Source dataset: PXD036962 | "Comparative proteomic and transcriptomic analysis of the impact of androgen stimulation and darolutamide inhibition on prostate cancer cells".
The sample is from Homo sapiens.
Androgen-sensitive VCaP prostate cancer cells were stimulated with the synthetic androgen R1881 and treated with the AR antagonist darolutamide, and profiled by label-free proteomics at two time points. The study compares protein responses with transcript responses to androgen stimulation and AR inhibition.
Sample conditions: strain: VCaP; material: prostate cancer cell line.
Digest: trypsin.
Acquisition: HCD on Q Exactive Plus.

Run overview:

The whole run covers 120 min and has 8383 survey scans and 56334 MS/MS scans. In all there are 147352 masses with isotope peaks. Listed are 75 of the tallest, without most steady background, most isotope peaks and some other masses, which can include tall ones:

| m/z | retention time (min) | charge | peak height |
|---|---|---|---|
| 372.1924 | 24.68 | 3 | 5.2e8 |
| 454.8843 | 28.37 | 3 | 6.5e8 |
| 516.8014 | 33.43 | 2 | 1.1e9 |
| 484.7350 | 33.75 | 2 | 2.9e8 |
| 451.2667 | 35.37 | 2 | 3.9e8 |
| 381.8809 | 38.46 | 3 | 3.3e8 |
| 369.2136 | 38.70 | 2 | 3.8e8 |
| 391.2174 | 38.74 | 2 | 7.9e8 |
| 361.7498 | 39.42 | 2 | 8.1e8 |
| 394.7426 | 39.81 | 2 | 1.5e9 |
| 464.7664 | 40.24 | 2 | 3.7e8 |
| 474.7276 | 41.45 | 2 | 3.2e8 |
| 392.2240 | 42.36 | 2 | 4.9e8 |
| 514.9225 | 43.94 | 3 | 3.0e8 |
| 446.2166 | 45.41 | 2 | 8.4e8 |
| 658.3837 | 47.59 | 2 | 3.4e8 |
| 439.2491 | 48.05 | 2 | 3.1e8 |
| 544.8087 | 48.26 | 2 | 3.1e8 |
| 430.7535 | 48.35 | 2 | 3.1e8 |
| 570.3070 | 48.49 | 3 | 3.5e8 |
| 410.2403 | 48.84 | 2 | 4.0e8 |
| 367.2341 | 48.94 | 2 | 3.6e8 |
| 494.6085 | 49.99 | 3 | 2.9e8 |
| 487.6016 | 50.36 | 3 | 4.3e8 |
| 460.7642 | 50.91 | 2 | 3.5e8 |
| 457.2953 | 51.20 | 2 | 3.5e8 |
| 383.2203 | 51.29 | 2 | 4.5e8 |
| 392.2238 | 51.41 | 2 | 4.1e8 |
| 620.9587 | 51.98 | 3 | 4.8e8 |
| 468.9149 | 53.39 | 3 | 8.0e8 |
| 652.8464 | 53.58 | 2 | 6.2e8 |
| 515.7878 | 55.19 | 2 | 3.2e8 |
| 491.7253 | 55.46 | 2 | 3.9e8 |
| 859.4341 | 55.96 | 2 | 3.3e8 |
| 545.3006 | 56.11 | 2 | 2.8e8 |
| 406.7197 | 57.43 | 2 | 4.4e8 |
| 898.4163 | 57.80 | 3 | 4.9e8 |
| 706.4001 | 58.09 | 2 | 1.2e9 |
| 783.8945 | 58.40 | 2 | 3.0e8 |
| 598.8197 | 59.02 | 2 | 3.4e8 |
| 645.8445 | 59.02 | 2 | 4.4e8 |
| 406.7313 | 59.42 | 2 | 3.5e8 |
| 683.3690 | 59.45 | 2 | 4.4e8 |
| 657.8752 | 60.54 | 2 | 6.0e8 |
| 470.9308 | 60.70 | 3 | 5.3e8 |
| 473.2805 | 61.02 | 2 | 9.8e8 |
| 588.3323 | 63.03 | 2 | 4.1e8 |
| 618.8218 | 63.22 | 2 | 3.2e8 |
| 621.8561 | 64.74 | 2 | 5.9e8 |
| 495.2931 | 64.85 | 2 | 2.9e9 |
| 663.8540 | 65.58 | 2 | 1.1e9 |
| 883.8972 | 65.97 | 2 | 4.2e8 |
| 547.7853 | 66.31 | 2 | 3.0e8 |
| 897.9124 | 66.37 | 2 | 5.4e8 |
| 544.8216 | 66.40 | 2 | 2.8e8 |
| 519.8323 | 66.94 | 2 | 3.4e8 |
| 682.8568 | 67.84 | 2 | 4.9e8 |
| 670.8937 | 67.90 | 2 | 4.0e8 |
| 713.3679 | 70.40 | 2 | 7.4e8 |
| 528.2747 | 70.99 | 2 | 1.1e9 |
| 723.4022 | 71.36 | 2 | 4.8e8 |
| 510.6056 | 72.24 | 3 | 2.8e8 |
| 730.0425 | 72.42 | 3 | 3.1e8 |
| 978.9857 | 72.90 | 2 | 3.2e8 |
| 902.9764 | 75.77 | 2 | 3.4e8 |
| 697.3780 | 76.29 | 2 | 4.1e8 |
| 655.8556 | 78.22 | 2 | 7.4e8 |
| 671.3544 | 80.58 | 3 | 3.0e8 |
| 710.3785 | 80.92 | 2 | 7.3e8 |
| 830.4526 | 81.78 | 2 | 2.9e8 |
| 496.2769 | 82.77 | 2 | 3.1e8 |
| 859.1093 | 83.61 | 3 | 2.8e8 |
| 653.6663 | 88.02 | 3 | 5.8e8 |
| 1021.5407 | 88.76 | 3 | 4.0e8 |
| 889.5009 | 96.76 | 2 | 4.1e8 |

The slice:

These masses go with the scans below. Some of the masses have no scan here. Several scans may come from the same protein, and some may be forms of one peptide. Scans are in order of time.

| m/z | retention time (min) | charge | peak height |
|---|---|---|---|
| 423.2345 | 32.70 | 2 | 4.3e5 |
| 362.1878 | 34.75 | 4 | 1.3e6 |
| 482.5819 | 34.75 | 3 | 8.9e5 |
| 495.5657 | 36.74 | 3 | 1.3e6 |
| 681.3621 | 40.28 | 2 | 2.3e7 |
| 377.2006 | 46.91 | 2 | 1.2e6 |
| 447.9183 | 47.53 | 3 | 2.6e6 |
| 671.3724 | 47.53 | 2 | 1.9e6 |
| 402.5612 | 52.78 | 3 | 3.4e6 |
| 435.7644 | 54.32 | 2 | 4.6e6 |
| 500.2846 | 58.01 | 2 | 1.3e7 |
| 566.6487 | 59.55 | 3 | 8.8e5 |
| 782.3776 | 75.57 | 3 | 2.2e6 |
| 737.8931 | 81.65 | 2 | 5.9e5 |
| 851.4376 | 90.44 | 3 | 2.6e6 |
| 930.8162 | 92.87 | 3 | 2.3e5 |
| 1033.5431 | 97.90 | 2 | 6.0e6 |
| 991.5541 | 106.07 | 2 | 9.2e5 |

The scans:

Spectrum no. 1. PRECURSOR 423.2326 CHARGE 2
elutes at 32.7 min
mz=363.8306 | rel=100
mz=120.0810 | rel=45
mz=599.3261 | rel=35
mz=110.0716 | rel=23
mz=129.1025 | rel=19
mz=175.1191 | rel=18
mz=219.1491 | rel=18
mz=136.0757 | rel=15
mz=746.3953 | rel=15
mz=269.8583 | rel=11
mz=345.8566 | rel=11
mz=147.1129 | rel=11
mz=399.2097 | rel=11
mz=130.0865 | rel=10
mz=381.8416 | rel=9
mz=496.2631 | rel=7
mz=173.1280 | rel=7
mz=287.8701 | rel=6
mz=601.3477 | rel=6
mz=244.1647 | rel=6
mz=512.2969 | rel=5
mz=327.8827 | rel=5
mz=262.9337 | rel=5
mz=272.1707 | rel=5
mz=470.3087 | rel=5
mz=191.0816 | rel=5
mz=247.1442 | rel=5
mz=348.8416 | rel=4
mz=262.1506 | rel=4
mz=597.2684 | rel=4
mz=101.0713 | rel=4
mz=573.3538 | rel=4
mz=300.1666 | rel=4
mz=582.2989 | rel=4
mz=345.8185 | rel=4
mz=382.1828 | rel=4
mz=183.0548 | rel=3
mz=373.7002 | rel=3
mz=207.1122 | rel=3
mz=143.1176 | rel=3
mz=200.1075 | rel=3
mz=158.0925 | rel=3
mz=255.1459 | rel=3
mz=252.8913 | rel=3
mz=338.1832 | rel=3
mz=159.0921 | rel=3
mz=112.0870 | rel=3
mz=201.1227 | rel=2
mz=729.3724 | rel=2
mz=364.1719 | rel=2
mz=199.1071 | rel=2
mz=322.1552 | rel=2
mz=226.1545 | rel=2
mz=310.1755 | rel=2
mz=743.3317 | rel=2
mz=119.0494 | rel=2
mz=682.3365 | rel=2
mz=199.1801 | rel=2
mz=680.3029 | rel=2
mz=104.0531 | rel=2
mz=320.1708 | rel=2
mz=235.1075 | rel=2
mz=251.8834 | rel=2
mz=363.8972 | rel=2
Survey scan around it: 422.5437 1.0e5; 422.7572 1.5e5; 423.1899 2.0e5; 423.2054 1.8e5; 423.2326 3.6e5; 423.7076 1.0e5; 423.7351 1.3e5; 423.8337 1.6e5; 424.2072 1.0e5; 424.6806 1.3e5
Ion assignments: 110.0716 is imm H | 112.0870 is imm R-NH3 | 120.0810 is imm F | 158.0925 is y1-NH3 | 175.1191 is y1 | 219.1491 is a2 | 247.1442 is b2 | 262.1506 is y2 | 300.1666 is y5^2 | 320.1708 is internal SIH-H2O | 338.1832 is internal SIH | 373.7002 is y6^2 | 382.1828 is y3-NH3 | 399.2097 is y3 | 512.2969 is y4 | 582.2989 is y5-NH3 | 599.3261 is y5 | 729.3724 is y6-NH3 | 746.3953 is y6
Possible sequences:
  VFSIHSR - 0.90
Source protein: Zinc finger protein 616 (ZNF616, Q08AN1)

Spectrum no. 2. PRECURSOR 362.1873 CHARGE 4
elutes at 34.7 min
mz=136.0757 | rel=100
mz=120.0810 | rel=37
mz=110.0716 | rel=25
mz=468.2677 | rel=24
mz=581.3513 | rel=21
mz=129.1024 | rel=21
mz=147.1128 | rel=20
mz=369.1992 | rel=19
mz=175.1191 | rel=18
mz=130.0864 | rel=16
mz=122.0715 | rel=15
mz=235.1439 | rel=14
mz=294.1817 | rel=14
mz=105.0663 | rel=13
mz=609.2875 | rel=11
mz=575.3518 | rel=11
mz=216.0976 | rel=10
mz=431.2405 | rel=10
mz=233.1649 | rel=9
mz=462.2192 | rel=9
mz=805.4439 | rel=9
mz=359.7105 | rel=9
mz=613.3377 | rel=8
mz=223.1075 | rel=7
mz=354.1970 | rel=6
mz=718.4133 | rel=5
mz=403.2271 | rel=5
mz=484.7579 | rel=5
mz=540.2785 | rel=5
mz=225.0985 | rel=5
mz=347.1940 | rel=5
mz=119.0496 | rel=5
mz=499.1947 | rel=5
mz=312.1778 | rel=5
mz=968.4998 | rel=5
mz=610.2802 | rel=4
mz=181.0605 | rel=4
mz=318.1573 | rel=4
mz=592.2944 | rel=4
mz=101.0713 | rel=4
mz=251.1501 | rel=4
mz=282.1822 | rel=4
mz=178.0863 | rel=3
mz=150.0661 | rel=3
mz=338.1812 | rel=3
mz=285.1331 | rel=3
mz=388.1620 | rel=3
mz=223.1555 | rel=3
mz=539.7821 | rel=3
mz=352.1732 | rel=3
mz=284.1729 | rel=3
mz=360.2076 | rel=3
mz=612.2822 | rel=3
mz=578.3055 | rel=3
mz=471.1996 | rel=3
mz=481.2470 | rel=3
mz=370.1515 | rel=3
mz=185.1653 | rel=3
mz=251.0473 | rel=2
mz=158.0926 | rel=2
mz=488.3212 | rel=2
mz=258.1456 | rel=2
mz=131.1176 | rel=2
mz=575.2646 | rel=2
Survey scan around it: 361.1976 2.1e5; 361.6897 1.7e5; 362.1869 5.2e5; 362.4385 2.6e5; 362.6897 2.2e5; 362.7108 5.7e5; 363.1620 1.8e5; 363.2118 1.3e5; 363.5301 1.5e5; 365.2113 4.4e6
Ion assignments: 101.0713 is imm Q | 110.0716 is imm H | 136.0757 is imm Y | 158.0926 is y1-NH3 | 175.1191 is y1 | 216.0976 is internal SQ | 223.1555 is internal HL-CO | 225.0985 is internal SH | 235.1439 is a2 | 251.1501 is internal HL | 312.1778 is y2 | 338.1812 is internal SHL | 352.1732 is y3-NH3 | 359.7105 is y6^2 | 369.1992 is y3 | 370.1515 is internal YSH-H2O | 388.1620 is internal YSH | 403.2271 is y7^2 | 468.2677 is y4 | 484.7579 is y8^2 | 539.7821 is y9-H2O^2 | 540.2785 is y9-NH3^2 | 581.3513 is y5 | 718.4133 is y6 | 805.4439 is y7 | 968.4998 is y8
Possible sequences:
  VYSQYSHLVGHR - 0.99
Source protein: Zinc finger protein 616 (ZNF616, Q08AN1)

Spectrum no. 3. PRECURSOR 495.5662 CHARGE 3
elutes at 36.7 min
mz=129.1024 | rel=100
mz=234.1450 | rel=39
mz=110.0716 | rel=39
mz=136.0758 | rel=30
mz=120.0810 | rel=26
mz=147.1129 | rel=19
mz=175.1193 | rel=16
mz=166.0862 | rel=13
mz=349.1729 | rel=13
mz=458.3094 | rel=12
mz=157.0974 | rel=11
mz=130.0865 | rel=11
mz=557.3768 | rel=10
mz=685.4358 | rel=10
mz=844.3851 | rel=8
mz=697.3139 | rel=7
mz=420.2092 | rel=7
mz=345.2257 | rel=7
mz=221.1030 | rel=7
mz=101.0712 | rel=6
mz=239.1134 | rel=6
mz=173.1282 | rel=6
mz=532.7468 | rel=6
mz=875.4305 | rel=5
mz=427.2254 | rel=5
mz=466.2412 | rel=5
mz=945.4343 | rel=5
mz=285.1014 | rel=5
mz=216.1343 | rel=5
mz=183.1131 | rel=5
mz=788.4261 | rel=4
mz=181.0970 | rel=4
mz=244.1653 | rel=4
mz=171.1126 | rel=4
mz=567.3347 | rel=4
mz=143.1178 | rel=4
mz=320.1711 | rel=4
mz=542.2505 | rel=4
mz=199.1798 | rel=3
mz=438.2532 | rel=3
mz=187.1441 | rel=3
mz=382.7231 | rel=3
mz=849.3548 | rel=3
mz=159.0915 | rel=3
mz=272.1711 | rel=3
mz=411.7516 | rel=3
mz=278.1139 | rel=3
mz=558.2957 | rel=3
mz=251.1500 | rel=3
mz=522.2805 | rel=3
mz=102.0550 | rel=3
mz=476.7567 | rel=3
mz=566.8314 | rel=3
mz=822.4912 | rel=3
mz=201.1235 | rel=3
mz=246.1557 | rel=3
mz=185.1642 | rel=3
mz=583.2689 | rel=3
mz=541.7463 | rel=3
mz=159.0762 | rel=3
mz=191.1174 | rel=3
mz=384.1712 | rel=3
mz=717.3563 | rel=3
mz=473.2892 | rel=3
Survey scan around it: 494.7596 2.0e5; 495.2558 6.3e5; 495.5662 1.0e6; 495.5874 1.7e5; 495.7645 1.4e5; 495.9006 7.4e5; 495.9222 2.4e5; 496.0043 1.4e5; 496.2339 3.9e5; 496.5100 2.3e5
Ion assignments: 110.0716 is imm H | 120.0810 is imm F | 129.1024 is a2 | 130.0865 is y1-NH3 | 136.0758 is imm Y | 147.1129 is y1 | 157.0974 is b2 | 166.0862 is y3-H2O^2 | 216.1343 is y2-H2O | 221.1030 is internal HT-H2O | 234.1450 is y2 | 239.1134 is internal HT | 278.1139 is internal GGY | 285.1014 is internal M(+15.99)H | 349.1729 is y3 | 384.1712 is internal VM(+15.99)H | 420.2092 is y4 | 532.7468 is y10-H2O^2 | 541.7463 is y10^2 | 542.2505 is y10^2+i | 583.2689 is y5 | 697.3139 is y7 | 844.3851 is y8 | 945.4343 is y9
Possible sequences:
  GVVM(+15.99)HTFGGYAN(+0.98)SK - 0.99
Source protein: WD repeat-containing protein 82 (WDR82, Q6UXN9)

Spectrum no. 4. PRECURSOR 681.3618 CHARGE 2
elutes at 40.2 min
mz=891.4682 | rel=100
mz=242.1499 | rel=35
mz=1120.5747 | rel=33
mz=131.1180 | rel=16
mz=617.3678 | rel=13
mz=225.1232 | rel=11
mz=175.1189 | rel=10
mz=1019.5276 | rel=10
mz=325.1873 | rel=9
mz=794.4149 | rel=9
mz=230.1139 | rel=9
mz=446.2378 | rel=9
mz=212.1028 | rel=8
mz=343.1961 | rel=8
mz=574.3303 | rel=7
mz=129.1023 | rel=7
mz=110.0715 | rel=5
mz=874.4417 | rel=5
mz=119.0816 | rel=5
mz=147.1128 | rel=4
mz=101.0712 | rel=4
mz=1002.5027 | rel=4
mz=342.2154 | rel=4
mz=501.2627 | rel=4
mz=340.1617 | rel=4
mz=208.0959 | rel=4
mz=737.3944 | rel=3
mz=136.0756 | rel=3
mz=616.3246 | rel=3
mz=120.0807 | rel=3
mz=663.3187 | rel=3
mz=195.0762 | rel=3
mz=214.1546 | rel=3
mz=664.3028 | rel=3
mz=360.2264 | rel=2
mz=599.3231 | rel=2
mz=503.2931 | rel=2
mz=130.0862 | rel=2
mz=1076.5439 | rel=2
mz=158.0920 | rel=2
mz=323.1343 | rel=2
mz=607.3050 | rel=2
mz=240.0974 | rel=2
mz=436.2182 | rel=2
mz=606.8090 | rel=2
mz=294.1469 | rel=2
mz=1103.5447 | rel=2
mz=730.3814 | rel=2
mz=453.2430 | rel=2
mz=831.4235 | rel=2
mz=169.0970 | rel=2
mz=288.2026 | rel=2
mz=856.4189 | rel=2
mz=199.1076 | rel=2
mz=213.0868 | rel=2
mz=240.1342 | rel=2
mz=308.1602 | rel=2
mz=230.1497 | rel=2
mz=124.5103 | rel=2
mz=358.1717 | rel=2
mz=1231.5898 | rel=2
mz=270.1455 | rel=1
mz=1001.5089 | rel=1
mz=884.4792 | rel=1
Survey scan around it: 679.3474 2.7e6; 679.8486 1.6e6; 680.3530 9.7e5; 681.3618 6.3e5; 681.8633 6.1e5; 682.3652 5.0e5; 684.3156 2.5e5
Ion assignments: 101.0712 is imm Q | 136.0756 is imm Y | 158.0920 is y1-NH3 | 175.1189 is y1 | 212.1028 is internal QT-H2O | 214.1546 is a2 | 225.1232 is b2-NH3 | 230.1139 is internal QT | 242.1499 is b2 | 288.2026 is y2 | 325.1873 is b3-H2O | 340.1617 is internal QTQ-H2O | 343.1961 is b3 | 358.1717 is internal QTQ | 446.2378 is y8^2 | 453.2430 is b4-H2O | 501.2627 is y9-H2O^2 | 503.2931 is y4 | 574.3303 is y5 | 737.3944 is y6 | 794.4149 is y7 | 874.4417 is y8-NH3 | 891.4682 is y8 | 1001.5089 is y9-H2O | 1002.5027 is y9-NH3 | 1019.5276 is y9 | 1103.5447 is y10-NH3 | 1120.5747 is y10
Possible sequences:
  IQTQPGYANTLR - 0.99
Source protein: Solute carrier family 25 member 3 (SLC25A3, Q00325)

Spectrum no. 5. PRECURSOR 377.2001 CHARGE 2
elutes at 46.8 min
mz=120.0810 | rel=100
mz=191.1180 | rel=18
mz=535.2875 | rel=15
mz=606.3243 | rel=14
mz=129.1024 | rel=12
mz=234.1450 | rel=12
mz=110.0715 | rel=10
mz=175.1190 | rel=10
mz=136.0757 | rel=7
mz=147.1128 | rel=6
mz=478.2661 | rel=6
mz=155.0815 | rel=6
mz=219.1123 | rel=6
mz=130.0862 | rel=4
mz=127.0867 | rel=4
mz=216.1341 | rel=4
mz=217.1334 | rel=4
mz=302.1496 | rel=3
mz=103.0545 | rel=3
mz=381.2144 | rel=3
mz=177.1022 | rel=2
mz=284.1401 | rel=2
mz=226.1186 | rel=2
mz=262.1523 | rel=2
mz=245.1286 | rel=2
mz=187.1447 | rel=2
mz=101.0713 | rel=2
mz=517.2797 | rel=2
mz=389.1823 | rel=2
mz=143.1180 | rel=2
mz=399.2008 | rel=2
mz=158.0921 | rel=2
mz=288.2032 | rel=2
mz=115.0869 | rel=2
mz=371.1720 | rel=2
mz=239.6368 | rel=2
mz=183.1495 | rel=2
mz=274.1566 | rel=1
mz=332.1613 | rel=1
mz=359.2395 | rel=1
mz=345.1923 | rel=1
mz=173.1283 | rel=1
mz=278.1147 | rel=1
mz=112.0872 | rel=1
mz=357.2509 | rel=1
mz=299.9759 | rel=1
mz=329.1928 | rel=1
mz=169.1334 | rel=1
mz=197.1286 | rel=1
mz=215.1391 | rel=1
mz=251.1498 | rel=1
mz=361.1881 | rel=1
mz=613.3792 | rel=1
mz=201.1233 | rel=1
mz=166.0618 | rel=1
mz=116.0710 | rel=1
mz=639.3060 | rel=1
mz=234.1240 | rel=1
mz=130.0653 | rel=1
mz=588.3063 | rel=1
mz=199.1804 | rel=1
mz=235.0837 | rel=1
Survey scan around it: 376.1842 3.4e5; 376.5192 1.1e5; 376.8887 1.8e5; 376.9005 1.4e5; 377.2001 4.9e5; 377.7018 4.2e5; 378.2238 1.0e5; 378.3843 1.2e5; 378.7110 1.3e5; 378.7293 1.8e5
Ion assignments: 120.0810 is imm F | 127.0867 is internal GP-CO | 129.1024 is y1-H2O | 130.0862 is y1-NH3 | 147.1128 is y1 | 155.0815 is internal GP | 191.1180 is a2 | 216.1341 is y2-H2O | 217.1334 is internal PF-CO | 219.1123 is b2 | 226.1186 is internal AGP | 234.1450 is y2 | 239.6368 is y4^2 | 245.1286 is internal PF | 302.1496 is internal GPF | 332.1613 is internal PFS | 381.2144 is y3 | 389.1823 is internal GPFS | 478.2661 is y4 | 517.2797 is y5-H2O | 535.2875 is y5 | 606.3243 is y6
Possible sequences:
  FAGPFSK - 0.99
Source protein: Neurofibromin (NF1, P21359)

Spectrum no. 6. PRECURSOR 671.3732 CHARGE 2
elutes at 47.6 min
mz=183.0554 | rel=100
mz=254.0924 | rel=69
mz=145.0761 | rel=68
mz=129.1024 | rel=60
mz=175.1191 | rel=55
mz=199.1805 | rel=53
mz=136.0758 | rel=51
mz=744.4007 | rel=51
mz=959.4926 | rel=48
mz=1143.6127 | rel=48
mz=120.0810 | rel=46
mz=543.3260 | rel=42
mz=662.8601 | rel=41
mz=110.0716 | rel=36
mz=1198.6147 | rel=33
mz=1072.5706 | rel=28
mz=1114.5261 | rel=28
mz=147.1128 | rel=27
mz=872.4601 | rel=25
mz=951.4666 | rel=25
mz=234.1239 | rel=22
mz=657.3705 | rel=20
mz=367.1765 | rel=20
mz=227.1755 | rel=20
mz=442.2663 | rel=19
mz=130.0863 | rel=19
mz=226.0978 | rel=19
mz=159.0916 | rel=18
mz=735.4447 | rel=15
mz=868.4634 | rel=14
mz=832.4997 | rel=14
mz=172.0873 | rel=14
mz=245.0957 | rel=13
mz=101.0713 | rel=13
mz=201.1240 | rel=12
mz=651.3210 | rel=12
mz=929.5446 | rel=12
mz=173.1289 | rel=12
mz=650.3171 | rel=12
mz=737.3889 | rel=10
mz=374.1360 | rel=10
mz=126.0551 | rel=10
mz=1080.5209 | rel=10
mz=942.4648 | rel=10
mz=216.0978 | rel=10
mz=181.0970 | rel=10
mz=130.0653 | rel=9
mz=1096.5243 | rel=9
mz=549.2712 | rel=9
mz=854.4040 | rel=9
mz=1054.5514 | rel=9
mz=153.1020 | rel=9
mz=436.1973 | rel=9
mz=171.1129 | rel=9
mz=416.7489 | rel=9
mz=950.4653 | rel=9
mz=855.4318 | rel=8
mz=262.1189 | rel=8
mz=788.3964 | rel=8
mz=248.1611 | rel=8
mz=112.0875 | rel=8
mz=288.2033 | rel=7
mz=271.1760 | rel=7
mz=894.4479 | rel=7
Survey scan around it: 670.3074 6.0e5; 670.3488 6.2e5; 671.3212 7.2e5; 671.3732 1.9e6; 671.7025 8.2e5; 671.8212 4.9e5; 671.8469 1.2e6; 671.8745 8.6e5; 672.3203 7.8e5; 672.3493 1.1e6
Ion assignments: 101.0713 is imm Q | 112.0875 is imm R-NH3 | 159.0916 is imm W | 175.1191 is y1 | 271.1760 is y2-NH3 | 288.2033 is y2 | 662.8601 is precursor-NH3^2 | 868.4634 is b7 | 1054.5514 is b8
Possible sequences:
  RLVQENQWLR - 0.90
Source protein: Kinesin light chain 2 (KLC2, Q9H0B6)

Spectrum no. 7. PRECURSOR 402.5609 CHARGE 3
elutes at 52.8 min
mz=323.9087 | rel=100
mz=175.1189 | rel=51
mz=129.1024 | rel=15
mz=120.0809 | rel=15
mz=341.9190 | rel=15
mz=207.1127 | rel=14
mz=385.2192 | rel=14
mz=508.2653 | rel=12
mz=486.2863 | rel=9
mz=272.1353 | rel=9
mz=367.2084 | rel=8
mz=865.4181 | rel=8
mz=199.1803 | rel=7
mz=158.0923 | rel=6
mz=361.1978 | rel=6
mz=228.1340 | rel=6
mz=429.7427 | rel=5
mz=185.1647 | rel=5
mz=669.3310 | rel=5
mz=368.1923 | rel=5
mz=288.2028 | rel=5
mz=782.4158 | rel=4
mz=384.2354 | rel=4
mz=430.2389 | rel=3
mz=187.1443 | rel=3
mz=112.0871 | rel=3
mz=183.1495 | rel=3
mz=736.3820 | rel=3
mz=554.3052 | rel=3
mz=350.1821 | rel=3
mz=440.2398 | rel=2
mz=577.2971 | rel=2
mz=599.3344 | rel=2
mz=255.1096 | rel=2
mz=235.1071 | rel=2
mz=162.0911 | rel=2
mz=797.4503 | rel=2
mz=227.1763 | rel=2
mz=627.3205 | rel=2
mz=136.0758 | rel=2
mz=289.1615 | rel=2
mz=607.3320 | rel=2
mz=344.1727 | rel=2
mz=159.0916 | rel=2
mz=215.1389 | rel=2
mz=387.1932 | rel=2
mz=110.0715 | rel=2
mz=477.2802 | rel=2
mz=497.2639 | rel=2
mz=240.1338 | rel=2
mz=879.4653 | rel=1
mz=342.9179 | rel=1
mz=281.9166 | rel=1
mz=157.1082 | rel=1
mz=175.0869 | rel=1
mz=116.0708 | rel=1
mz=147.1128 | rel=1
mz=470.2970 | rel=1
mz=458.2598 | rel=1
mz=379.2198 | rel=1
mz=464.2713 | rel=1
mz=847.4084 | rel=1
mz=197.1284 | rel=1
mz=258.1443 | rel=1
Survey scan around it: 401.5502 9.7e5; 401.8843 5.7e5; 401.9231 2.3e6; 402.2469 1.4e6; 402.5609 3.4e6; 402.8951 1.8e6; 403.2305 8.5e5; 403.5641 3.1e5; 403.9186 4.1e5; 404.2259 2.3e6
Ion assignments: 112.0871 is imm R-NH3 | 120.0809 is imm F | 157.1082 is y1-H2O | 158.0923 is y1-NH3 | 159.0916 is imm W | 175.1189 is y1 | 185.1647 is a2 | 344.1727 is y2-NH3 | 361.1978 is y2 | 470.2970 is b4 | 497.2639 is y7^2 | 508.2653 is y3 | 599.3344 is b5 | 607.3320 is y4 | 736.3820 is y5 | 847.4084 is y6-H2O | 865.4181 is y6
Possible sequences:
  LVKEEVFWR - 0.99
Source protein: Synapse-associated protein 1 (SYAP1, Q96A49)

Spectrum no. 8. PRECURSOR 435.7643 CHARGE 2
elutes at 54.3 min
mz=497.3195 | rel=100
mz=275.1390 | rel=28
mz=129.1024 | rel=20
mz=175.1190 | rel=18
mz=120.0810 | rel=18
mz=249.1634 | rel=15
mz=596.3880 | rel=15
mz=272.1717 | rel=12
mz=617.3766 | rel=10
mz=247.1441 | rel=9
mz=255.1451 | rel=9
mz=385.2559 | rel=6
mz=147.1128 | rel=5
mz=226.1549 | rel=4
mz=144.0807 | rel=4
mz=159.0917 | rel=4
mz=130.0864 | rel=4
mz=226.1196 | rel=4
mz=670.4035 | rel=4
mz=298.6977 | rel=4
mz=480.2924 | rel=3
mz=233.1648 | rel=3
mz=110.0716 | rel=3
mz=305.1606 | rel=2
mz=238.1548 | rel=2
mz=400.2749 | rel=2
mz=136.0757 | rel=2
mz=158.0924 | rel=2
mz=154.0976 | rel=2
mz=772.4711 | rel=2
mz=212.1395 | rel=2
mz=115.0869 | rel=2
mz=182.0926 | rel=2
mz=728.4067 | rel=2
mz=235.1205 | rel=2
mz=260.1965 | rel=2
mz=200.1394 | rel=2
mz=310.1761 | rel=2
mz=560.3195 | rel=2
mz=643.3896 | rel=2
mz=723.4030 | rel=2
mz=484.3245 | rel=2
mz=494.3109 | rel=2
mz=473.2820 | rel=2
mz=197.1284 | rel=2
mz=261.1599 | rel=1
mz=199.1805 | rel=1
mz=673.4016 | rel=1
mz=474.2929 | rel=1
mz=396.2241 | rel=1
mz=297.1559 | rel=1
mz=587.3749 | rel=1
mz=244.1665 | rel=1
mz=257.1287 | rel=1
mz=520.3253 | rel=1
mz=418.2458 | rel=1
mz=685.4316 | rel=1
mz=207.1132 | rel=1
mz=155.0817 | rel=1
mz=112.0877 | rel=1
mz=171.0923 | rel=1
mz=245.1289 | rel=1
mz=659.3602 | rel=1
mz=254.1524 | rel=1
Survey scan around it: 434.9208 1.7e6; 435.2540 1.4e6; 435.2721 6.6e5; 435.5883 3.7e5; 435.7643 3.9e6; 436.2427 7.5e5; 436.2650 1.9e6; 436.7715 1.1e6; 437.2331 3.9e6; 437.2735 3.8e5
Ion assignments: 112.0877 is imm R-NH3 | 120.0810 is imm F | 158.0924 is y1-NH3 | 175.1190 is y1 | 197.1284 is internal VP | 226.1549 is internal PK | 247.1441 is a2 | 249.1634 is y4^2 | 255.1451 is y2-NH3 | 257.1287 is b2-H2O | 272.1717 is y2 | 275.1390 is b2 | 298.6977 is y5^2 | 480.2924 is y4-NH3 | 497.3195 is y4 | 596.3880 is y5
Possible sequences:
  (+27.99)-FVVPKPR - 0.85
  anything else - 0.15
Source protein: Solute carrier family 25 member 3 (SLC25A3, Q00325)

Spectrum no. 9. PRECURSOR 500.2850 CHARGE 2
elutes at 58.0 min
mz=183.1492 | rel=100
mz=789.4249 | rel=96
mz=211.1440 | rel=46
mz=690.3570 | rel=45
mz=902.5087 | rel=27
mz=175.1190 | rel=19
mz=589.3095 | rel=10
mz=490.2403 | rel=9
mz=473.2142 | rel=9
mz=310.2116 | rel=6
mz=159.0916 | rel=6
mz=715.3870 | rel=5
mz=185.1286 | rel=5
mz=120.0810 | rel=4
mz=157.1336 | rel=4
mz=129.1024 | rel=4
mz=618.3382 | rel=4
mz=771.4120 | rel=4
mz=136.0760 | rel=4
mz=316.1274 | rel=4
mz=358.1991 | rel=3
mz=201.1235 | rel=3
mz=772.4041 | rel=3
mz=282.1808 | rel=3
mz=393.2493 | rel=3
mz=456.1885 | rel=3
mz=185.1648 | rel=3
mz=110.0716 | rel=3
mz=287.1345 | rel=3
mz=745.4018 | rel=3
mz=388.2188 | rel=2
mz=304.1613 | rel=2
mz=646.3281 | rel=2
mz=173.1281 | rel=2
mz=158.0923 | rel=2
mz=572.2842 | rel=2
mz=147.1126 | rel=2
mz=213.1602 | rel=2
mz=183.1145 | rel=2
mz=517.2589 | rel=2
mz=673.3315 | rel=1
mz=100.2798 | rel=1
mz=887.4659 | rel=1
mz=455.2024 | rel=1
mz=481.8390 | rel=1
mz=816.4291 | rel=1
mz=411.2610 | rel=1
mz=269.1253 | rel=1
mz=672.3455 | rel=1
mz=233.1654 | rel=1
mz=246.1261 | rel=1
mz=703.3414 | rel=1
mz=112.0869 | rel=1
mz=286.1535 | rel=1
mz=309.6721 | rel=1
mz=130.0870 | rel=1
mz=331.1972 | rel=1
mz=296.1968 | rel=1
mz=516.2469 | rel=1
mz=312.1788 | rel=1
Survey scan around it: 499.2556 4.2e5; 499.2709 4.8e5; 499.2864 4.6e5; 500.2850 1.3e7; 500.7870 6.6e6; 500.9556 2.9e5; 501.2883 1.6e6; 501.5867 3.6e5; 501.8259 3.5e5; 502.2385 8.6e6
Ion assignments: 112.0869 is imm R-NH3 | 158.0923 is y1-NH3 | 159.0916 is imm W | 173.1281 is internal VT-CO | 175.1190 is y1 | 183.1145 is internal VT-H2O | 183.1492 is a2 | 185.1648 is internal IV-CO | 201.1235 is internal VT | 211.1440 is b2 | 213.1602 is internal IV | 286.1535 is y2-H2O | 287.1345 is y2-NH3 | 304.1613 is y2 | 310.2116 is b3 | 316.1274 is internal WE | 393.2493 is b4-H2O | 411.2610 is b4 | 473.2142 is y3-NH3 | 490.2403 is y3 | 516.2469 is internal TVWE | 572.2842 is y4-NH3 | 589.3095 is y4 | 672.3455 is y5-H2O | 673.3315 is y5-NH3 | 690.3570 is y5 | 771.4120 is y6-H2O | 772.4041 is y6-NH3 | 789.4249 is y6 | 902.5087 is y7
Possible sequences:
  PIVTVWER - 0.99
Source protein: Regulation of nuclear pre-mRNA domain-containing protein 1A (RPRD1A, Q96P16)

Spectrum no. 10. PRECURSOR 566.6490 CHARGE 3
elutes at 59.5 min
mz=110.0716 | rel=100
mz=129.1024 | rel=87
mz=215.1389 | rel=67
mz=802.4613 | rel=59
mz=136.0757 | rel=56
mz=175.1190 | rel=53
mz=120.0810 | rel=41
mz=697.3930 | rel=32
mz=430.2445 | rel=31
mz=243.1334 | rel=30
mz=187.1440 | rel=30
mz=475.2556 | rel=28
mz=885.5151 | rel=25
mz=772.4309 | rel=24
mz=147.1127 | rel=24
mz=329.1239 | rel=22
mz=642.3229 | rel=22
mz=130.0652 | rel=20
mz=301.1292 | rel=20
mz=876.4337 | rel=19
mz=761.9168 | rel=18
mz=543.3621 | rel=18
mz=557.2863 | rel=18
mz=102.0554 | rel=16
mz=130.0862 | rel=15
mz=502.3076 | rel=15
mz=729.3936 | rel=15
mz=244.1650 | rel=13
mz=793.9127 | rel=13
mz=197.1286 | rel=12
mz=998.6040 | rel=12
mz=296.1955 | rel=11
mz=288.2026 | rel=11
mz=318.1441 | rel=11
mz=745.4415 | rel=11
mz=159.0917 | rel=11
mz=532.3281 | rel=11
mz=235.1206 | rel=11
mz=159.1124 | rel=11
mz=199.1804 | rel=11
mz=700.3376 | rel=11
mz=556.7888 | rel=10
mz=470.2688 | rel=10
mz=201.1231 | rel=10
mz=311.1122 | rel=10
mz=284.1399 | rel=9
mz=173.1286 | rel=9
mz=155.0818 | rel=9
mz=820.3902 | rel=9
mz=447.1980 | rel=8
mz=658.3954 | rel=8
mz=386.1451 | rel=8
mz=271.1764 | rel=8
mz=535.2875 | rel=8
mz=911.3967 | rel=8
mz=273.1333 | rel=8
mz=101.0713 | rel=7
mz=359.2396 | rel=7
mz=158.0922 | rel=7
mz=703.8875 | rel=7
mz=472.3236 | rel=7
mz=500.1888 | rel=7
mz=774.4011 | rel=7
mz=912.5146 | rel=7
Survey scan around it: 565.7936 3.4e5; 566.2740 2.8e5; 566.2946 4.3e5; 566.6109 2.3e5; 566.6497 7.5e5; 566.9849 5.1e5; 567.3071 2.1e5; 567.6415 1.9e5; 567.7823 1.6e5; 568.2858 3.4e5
Ion assignments: 102.0554 is imm E | 110.0716 is imm H | 136.0757 is imm Y | 158.0922 is y1-NH3 | 175.1190 is y1 | 271.1764 is y2-NH3 | 288.2026 is y2 | 359.2396 is y3 | 472.3236 is y4 | 543.3621 is y5 | 700.3376 is b6 | 703.8875 is y13^2 | 772.4309 is y7 | 885.5151 is y8 | 998.6040 is y9
Possible sequences:
  YKEAAHLLNDALAIR - 0.98
Source protein: Kinesin light chain 2 (KLC2, Q9H0B6)

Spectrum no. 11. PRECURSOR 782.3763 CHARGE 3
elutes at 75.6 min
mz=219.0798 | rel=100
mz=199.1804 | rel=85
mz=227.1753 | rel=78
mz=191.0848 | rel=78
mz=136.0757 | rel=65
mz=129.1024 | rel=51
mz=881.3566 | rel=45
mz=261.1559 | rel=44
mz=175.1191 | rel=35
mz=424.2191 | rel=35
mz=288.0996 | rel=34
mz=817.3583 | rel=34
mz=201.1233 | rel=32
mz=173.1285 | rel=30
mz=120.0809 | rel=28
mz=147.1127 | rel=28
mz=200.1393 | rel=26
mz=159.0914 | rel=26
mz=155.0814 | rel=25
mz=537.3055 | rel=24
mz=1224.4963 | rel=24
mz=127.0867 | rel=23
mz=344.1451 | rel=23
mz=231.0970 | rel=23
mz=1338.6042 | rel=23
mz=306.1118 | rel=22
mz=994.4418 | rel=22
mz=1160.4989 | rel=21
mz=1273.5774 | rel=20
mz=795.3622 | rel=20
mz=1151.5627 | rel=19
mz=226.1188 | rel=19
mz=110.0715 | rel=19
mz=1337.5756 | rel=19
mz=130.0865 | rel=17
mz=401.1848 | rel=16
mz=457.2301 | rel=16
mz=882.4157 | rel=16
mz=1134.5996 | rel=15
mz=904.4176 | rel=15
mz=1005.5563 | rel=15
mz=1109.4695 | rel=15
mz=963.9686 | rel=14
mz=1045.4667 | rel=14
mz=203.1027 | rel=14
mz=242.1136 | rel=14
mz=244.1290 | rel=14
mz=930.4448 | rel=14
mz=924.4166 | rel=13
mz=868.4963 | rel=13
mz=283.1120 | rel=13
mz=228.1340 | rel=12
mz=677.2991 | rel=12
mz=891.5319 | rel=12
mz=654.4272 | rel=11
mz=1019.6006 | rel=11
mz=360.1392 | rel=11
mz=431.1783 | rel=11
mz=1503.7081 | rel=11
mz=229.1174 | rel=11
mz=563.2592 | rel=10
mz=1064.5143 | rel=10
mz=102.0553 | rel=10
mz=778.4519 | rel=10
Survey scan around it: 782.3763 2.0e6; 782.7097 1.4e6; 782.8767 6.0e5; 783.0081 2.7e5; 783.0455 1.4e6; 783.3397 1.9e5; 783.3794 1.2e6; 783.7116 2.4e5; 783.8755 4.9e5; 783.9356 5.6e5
Ion assignments: 102.0553 is imm E | 110.0715 is imm H | 120.0809 is imm F | 129.1024 is y1-H2O | 130.0865 is y1-NH3 | 136.0757 is imm Y | 147.1127 is y1 | 155.0814 is b2-CH4SO | 191.0848 is a2 | 219.0798 is b2 | 242.1136 is b3-CH4SO | 244.1290 is y2-NH3 | 261.1559 is y2 | 288.0996 is b3-H2O | 306.1118 is b3 | 401.1848 is b4-H2O | 424.2191 is y3 | 537.3055 is y4 | 868.4963 is y7 | 963.9686 is y16^2 | 1005.5563 is y8 | 1134.5996 is y9
Possible sequences:
  M(+15.99)ASIYSEEGNIEHAFILYNK - 0.99
Source protein: STAM-binding protein (STAMBP, O95630)
Probable co-eluting peptide: TEEALQLYNQIIK (2+), giving 231.0970 is b2 | 360.1392 is b3 | 431.1783 is b4 | 778.4519 is y6 | 891.5319 is y7

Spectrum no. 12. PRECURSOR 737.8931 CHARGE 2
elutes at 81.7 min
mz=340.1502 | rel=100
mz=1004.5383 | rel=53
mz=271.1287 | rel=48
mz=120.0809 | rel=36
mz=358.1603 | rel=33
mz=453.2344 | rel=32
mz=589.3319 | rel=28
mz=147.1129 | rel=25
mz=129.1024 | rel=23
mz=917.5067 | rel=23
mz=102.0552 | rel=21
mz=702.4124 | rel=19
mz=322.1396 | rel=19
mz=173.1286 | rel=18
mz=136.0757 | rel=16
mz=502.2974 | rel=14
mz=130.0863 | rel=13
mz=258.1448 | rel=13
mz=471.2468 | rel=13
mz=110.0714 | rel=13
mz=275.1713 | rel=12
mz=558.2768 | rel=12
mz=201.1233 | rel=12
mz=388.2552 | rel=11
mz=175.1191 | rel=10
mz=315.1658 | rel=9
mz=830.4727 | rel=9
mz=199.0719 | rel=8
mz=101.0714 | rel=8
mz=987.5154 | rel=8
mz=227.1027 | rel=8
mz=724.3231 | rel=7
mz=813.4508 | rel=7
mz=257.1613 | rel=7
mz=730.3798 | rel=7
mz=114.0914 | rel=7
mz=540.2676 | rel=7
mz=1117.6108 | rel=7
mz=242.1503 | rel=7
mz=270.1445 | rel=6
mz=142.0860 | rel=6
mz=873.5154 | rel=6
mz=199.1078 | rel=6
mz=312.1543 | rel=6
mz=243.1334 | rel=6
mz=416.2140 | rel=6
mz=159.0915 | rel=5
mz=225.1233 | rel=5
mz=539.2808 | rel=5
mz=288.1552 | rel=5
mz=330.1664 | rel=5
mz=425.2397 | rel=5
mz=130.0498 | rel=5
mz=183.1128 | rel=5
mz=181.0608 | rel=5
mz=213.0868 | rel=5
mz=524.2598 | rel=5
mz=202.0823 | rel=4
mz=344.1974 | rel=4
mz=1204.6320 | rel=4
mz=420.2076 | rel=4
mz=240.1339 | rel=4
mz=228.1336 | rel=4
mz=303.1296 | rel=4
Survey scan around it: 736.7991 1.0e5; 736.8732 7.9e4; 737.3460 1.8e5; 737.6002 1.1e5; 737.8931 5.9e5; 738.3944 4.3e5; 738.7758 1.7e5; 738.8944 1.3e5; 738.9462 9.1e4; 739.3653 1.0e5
Ion assignments: 101.0714 is imm Q | 102.0552 is imm E | 114.0914 is a1 | 129.1024 is y1-H2O | 130.0863 is y1-NH3 | 142.0860 is b1 | 147.1129 is y1 | 173.1286 is internal SL-CO | 183.1128 is internal SL-H2O | 201.1233 is internal SL | 202.0823 is internal SN | 228.1336 is internal NL | 242.1503 is internal QL | 243.1334 is a2 | 257.1613 is y2-H2O | 258.1448 is y2-NH3 | 270.1445 is internal SLS-H2O | 271.1287 is b2 | 275.1713 is y2 | 288.1552 is internal SLS | 303.1296 is internal SSQ | 315.1658 is internal LSN | 330.1664 is a3 | 340.1502 is b3-H2O | 358.1603 is b3 | 388.2552 is y3 | 416.2140 is internal LSSQ | 453.2344 is b4-H2O | 471.2468 is b4 | 502.2974 is y4 | 540.2676 is b5-H2O | 558.2768 is b5 | 589.3319 is y5 | 702.4124 is y6 | 813.4508 is y7-NH3 | 830.4727 is y7 | 917.5067 is y8 | 987.5154 is y9-NH3 | 1004.5383 is y9 | 1117.6108 is y10
Possible sequences:
  (+27.99)-IESLSSQLSNLQK - 0.90
Source protein: Lamin-B1 (LMNB1, P20700)

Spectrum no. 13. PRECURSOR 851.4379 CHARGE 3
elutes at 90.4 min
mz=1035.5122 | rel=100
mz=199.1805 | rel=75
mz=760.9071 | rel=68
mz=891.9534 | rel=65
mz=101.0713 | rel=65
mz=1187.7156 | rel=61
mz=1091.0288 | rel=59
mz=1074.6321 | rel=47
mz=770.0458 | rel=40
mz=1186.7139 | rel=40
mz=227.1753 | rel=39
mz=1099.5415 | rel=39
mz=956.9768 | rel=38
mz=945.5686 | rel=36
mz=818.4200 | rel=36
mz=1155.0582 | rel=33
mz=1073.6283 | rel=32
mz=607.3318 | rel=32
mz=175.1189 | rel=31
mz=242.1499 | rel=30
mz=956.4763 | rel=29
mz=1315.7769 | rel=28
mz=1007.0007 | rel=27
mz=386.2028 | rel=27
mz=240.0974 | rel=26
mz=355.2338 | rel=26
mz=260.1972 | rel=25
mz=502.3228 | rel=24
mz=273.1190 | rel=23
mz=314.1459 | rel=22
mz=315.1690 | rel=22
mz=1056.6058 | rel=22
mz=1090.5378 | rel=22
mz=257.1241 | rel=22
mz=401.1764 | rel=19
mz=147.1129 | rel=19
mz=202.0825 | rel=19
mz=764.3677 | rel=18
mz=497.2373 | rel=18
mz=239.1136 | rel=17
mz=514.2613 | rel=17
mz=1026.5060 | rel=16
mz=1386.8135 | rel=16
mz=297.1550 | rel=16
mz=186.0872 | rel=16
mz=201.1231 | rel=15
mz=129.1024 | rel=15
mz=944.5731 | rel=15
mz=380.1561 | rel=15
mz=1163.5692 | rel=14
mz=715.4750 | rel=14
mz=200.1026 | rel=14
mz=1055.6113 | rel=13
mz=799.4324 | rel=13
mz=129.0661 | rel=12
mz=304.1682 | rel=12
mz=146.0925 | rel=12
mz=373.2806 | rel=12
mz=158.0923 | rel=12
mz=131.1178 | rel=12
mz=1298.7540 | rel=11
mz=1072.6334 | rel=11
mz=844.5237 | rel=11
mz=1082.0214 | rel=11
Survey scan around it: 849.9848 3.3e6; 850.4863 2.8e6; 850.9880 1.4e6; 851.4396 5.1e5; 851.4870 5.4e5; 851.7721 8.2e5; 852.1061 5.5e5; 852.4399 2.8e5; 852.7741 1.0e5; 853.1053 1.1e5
Ion assignments: 101.0713 is imm Q | 158.0923 is y1-NH3 | 175.1189 is y1 | 186.0872 is internal QG | 199.1805 is a2 | 227.1753 is b2 | 242.1499 is internal LQ | 257.1241 is internal QQ | 304.1682 is y4^2 | 314.1459 is internal QQG | 355.2338 is b3 | 607.3318 is y4 | 760.9071 is y13^2 | 818.4200 is y14^2 | 891.9534 is y15^2 | 956.4763 is y16^2 | 956.9768 is y16^2+i | 1007.0007 is y17^2 | 1026.5060 is y18-H2O^2 | 1035.5122 is y18^2 | 1090.5378 is y19-H2O^2 | 1091.0288 is y19-NH3^2 | 1099.5415 is y19^2 | 1155.0582 is y20-NH3^2 | 1163.5692 is y20^2
Possible sequences:
  ILQQGTEFDTLAETVLADRFER - 0.90
Source protein: Neurofibromin (NF1, P21359)
Probable co-eluting peptide: ISNAQLQTELVEILK (2+), giving 147.1129 is y1 | 201.1231 is b2 | 260.1972 is y2 | 315.1690 is b3 | 373.2806 is y3 | 386.2028 is b4 | 502.3228 is y4 | 514.2613 is b5

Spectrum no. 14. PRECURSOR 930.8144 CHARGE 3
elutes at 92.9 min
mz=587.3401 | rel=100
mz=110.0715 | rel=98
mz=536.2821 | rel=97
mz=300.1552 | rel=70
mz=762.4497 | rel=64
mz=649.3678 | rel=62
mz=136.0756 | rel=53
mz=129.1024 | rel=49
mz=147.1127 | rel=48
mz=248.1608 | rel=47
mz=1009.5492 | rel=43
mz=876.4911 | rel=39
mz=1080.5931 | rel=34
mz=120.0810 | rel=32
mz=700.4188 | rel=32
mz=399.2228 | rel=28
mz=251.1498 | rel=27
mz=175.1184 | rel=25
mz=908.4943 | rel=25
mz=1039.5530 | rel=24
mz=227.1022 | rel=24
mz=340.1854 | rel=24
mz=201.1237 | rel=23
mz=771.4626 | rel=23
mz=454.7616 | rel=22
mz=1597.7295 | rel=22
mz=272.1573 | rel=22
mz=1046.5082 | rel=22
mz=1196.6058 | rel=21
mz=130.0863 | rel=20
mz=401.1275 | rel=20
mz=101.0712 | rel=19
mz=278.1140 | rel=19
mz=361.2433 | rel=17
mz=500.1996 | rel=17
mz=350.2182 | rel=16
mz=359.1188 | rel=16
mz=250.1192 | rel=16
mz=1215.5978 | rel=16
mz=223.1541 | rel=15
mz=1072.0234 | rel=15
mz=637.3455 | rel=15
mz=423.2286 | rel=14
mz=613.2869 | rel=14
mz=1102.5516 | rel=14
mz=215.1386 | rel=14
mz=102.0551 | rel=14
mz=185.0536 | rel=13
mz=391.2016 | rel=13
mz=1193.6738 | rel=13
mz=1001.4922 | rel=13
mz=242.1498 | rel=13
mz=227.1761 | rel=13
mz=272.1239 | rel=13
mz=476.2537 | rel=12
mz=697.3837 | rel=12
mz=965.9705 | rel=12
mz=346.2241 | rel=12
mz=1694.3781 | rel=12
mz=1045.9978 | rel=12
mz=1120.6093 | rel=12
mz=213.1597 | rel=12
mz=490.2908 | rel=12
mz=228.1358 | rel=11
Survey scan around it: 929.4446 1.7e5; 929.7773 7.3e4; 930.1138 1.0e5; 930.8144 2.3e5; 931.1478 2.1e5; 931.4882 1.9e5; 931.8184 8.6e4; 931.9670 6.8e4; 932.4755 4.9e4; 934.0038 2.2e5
Ion assignments: nothing assigned
Possible sequences: unidentified

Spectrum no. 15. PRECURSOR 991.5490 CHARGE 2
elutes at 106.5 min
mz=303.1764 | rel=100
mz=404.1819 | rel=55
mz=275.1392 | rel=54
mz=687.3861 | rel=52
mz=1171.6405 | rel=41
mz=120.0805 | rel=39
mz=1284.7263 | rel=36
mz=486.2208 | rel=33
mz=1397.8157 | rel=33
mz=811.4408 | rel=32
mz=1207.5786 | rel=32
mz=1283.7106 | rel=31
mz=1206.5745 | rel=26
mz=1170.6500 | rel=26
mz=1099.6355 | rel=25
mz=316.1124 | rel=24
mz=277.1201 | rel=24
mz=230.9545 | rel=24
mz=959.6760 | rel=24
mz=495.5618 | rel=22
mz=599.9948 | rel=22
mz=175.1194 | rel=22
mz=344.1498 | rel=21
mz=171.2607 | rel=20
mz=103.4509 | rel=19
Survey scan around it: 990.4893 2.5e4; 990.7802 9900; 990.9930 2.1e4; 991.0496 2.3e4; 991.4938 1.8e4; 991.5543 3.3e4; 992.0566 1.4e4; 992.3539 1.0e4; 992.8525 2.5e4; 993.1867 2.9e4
Ion assignments: 175.1194 is y1 | 303.1764 is y2 | 344.1498 is internal VDE | 486.2208 is b5 | 687.3861 is y6 | 811.4408 is b8 | 1171.6405 is y10 | 1284.7263 is y11 | 1397.8157 is y12
Possible sequences:
  AVDEAVILLQ(+0.98)EIGVLDQR - 0.85
  anything else - 0.15
Source protein: ATP-dependent RNA helicase DHX30 (DHX30, Q7L2E3)

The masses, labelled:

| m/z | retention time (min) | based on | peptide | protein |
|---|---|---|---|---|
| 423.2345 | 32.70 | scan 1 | VFSIHSR | ZNF616 |
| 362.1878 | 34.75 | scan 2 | VYSQYSHLVGHR | ZNF616 |
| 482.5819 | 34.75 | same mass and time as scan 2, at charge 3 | VYSQYSHLVGHR | ZNF616 |
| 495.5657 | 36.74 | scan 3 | GVVM(+15.99)HTFGGYAN(+0.98)SK | WDR82 |
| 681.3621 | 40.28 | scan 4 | IQTQPGYANTLR | SLC25A3 |
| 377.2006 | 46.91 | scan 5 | FAGPFSK | NF1 |
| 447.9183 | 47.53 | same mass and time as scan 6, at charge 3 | RLVQENQWLR | KLC2 |
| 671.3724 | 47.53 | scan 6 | RLVQENQWLR | KLC2 |
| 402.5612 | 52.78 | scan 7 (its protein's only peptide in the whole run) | LVKEEVFWR | SYAP1 (rests on one peptide) |
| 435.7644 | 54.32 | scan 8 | (+27.99)-FVVPKPR | SLC25A3 |
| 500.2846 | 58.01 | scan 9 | PIVTVWER | RPRD1A |
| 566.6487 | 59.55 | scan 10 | YKEAAHLLNDALAIR | KLC2 |
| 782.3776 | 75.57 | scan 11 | M(+15.99)ASIYSEEGNIEHAFILYNK | STAMBP |
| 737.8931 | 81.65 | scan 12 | (+27.99)-IESLSSQLSNLQK | LMNB1 |
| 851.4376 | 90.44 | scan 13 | ILQQGTEFDTLAETVLADRFER | NF1 |
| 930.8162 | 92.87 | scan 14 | unknown | - |
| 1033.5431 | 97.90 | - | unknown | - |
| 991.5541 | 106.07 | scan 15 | AVDEAVILLQ(+0.98)EIGVLDQR | DHX30 |

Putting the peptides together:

- Scans 1 and 2: 2 peptides of Zinc finger protein 616 (ZNF616, Q08AN1). These scans cover residues 473-479 and 585-596 of its 781 residues.
- Scans 4 and 8: 2 peptides of Solute carrier family 25 member 3 (SLC25A3, Q00325). These scans cover residues 190-201 and 248-254 of its 362 residues.
- Scans 5 and 13: 2 peptides of Neurofibromin (NF1, P21359). These scans cover residues 1186-1207 and 2714-2720 of its 2839 residues.
- Scans 6 and 10: 2 peptides of Kinesin light chain 2 (KLC2, Q9H0B6). These scans cover residues 101-110 and 256-270 of its 622 residues.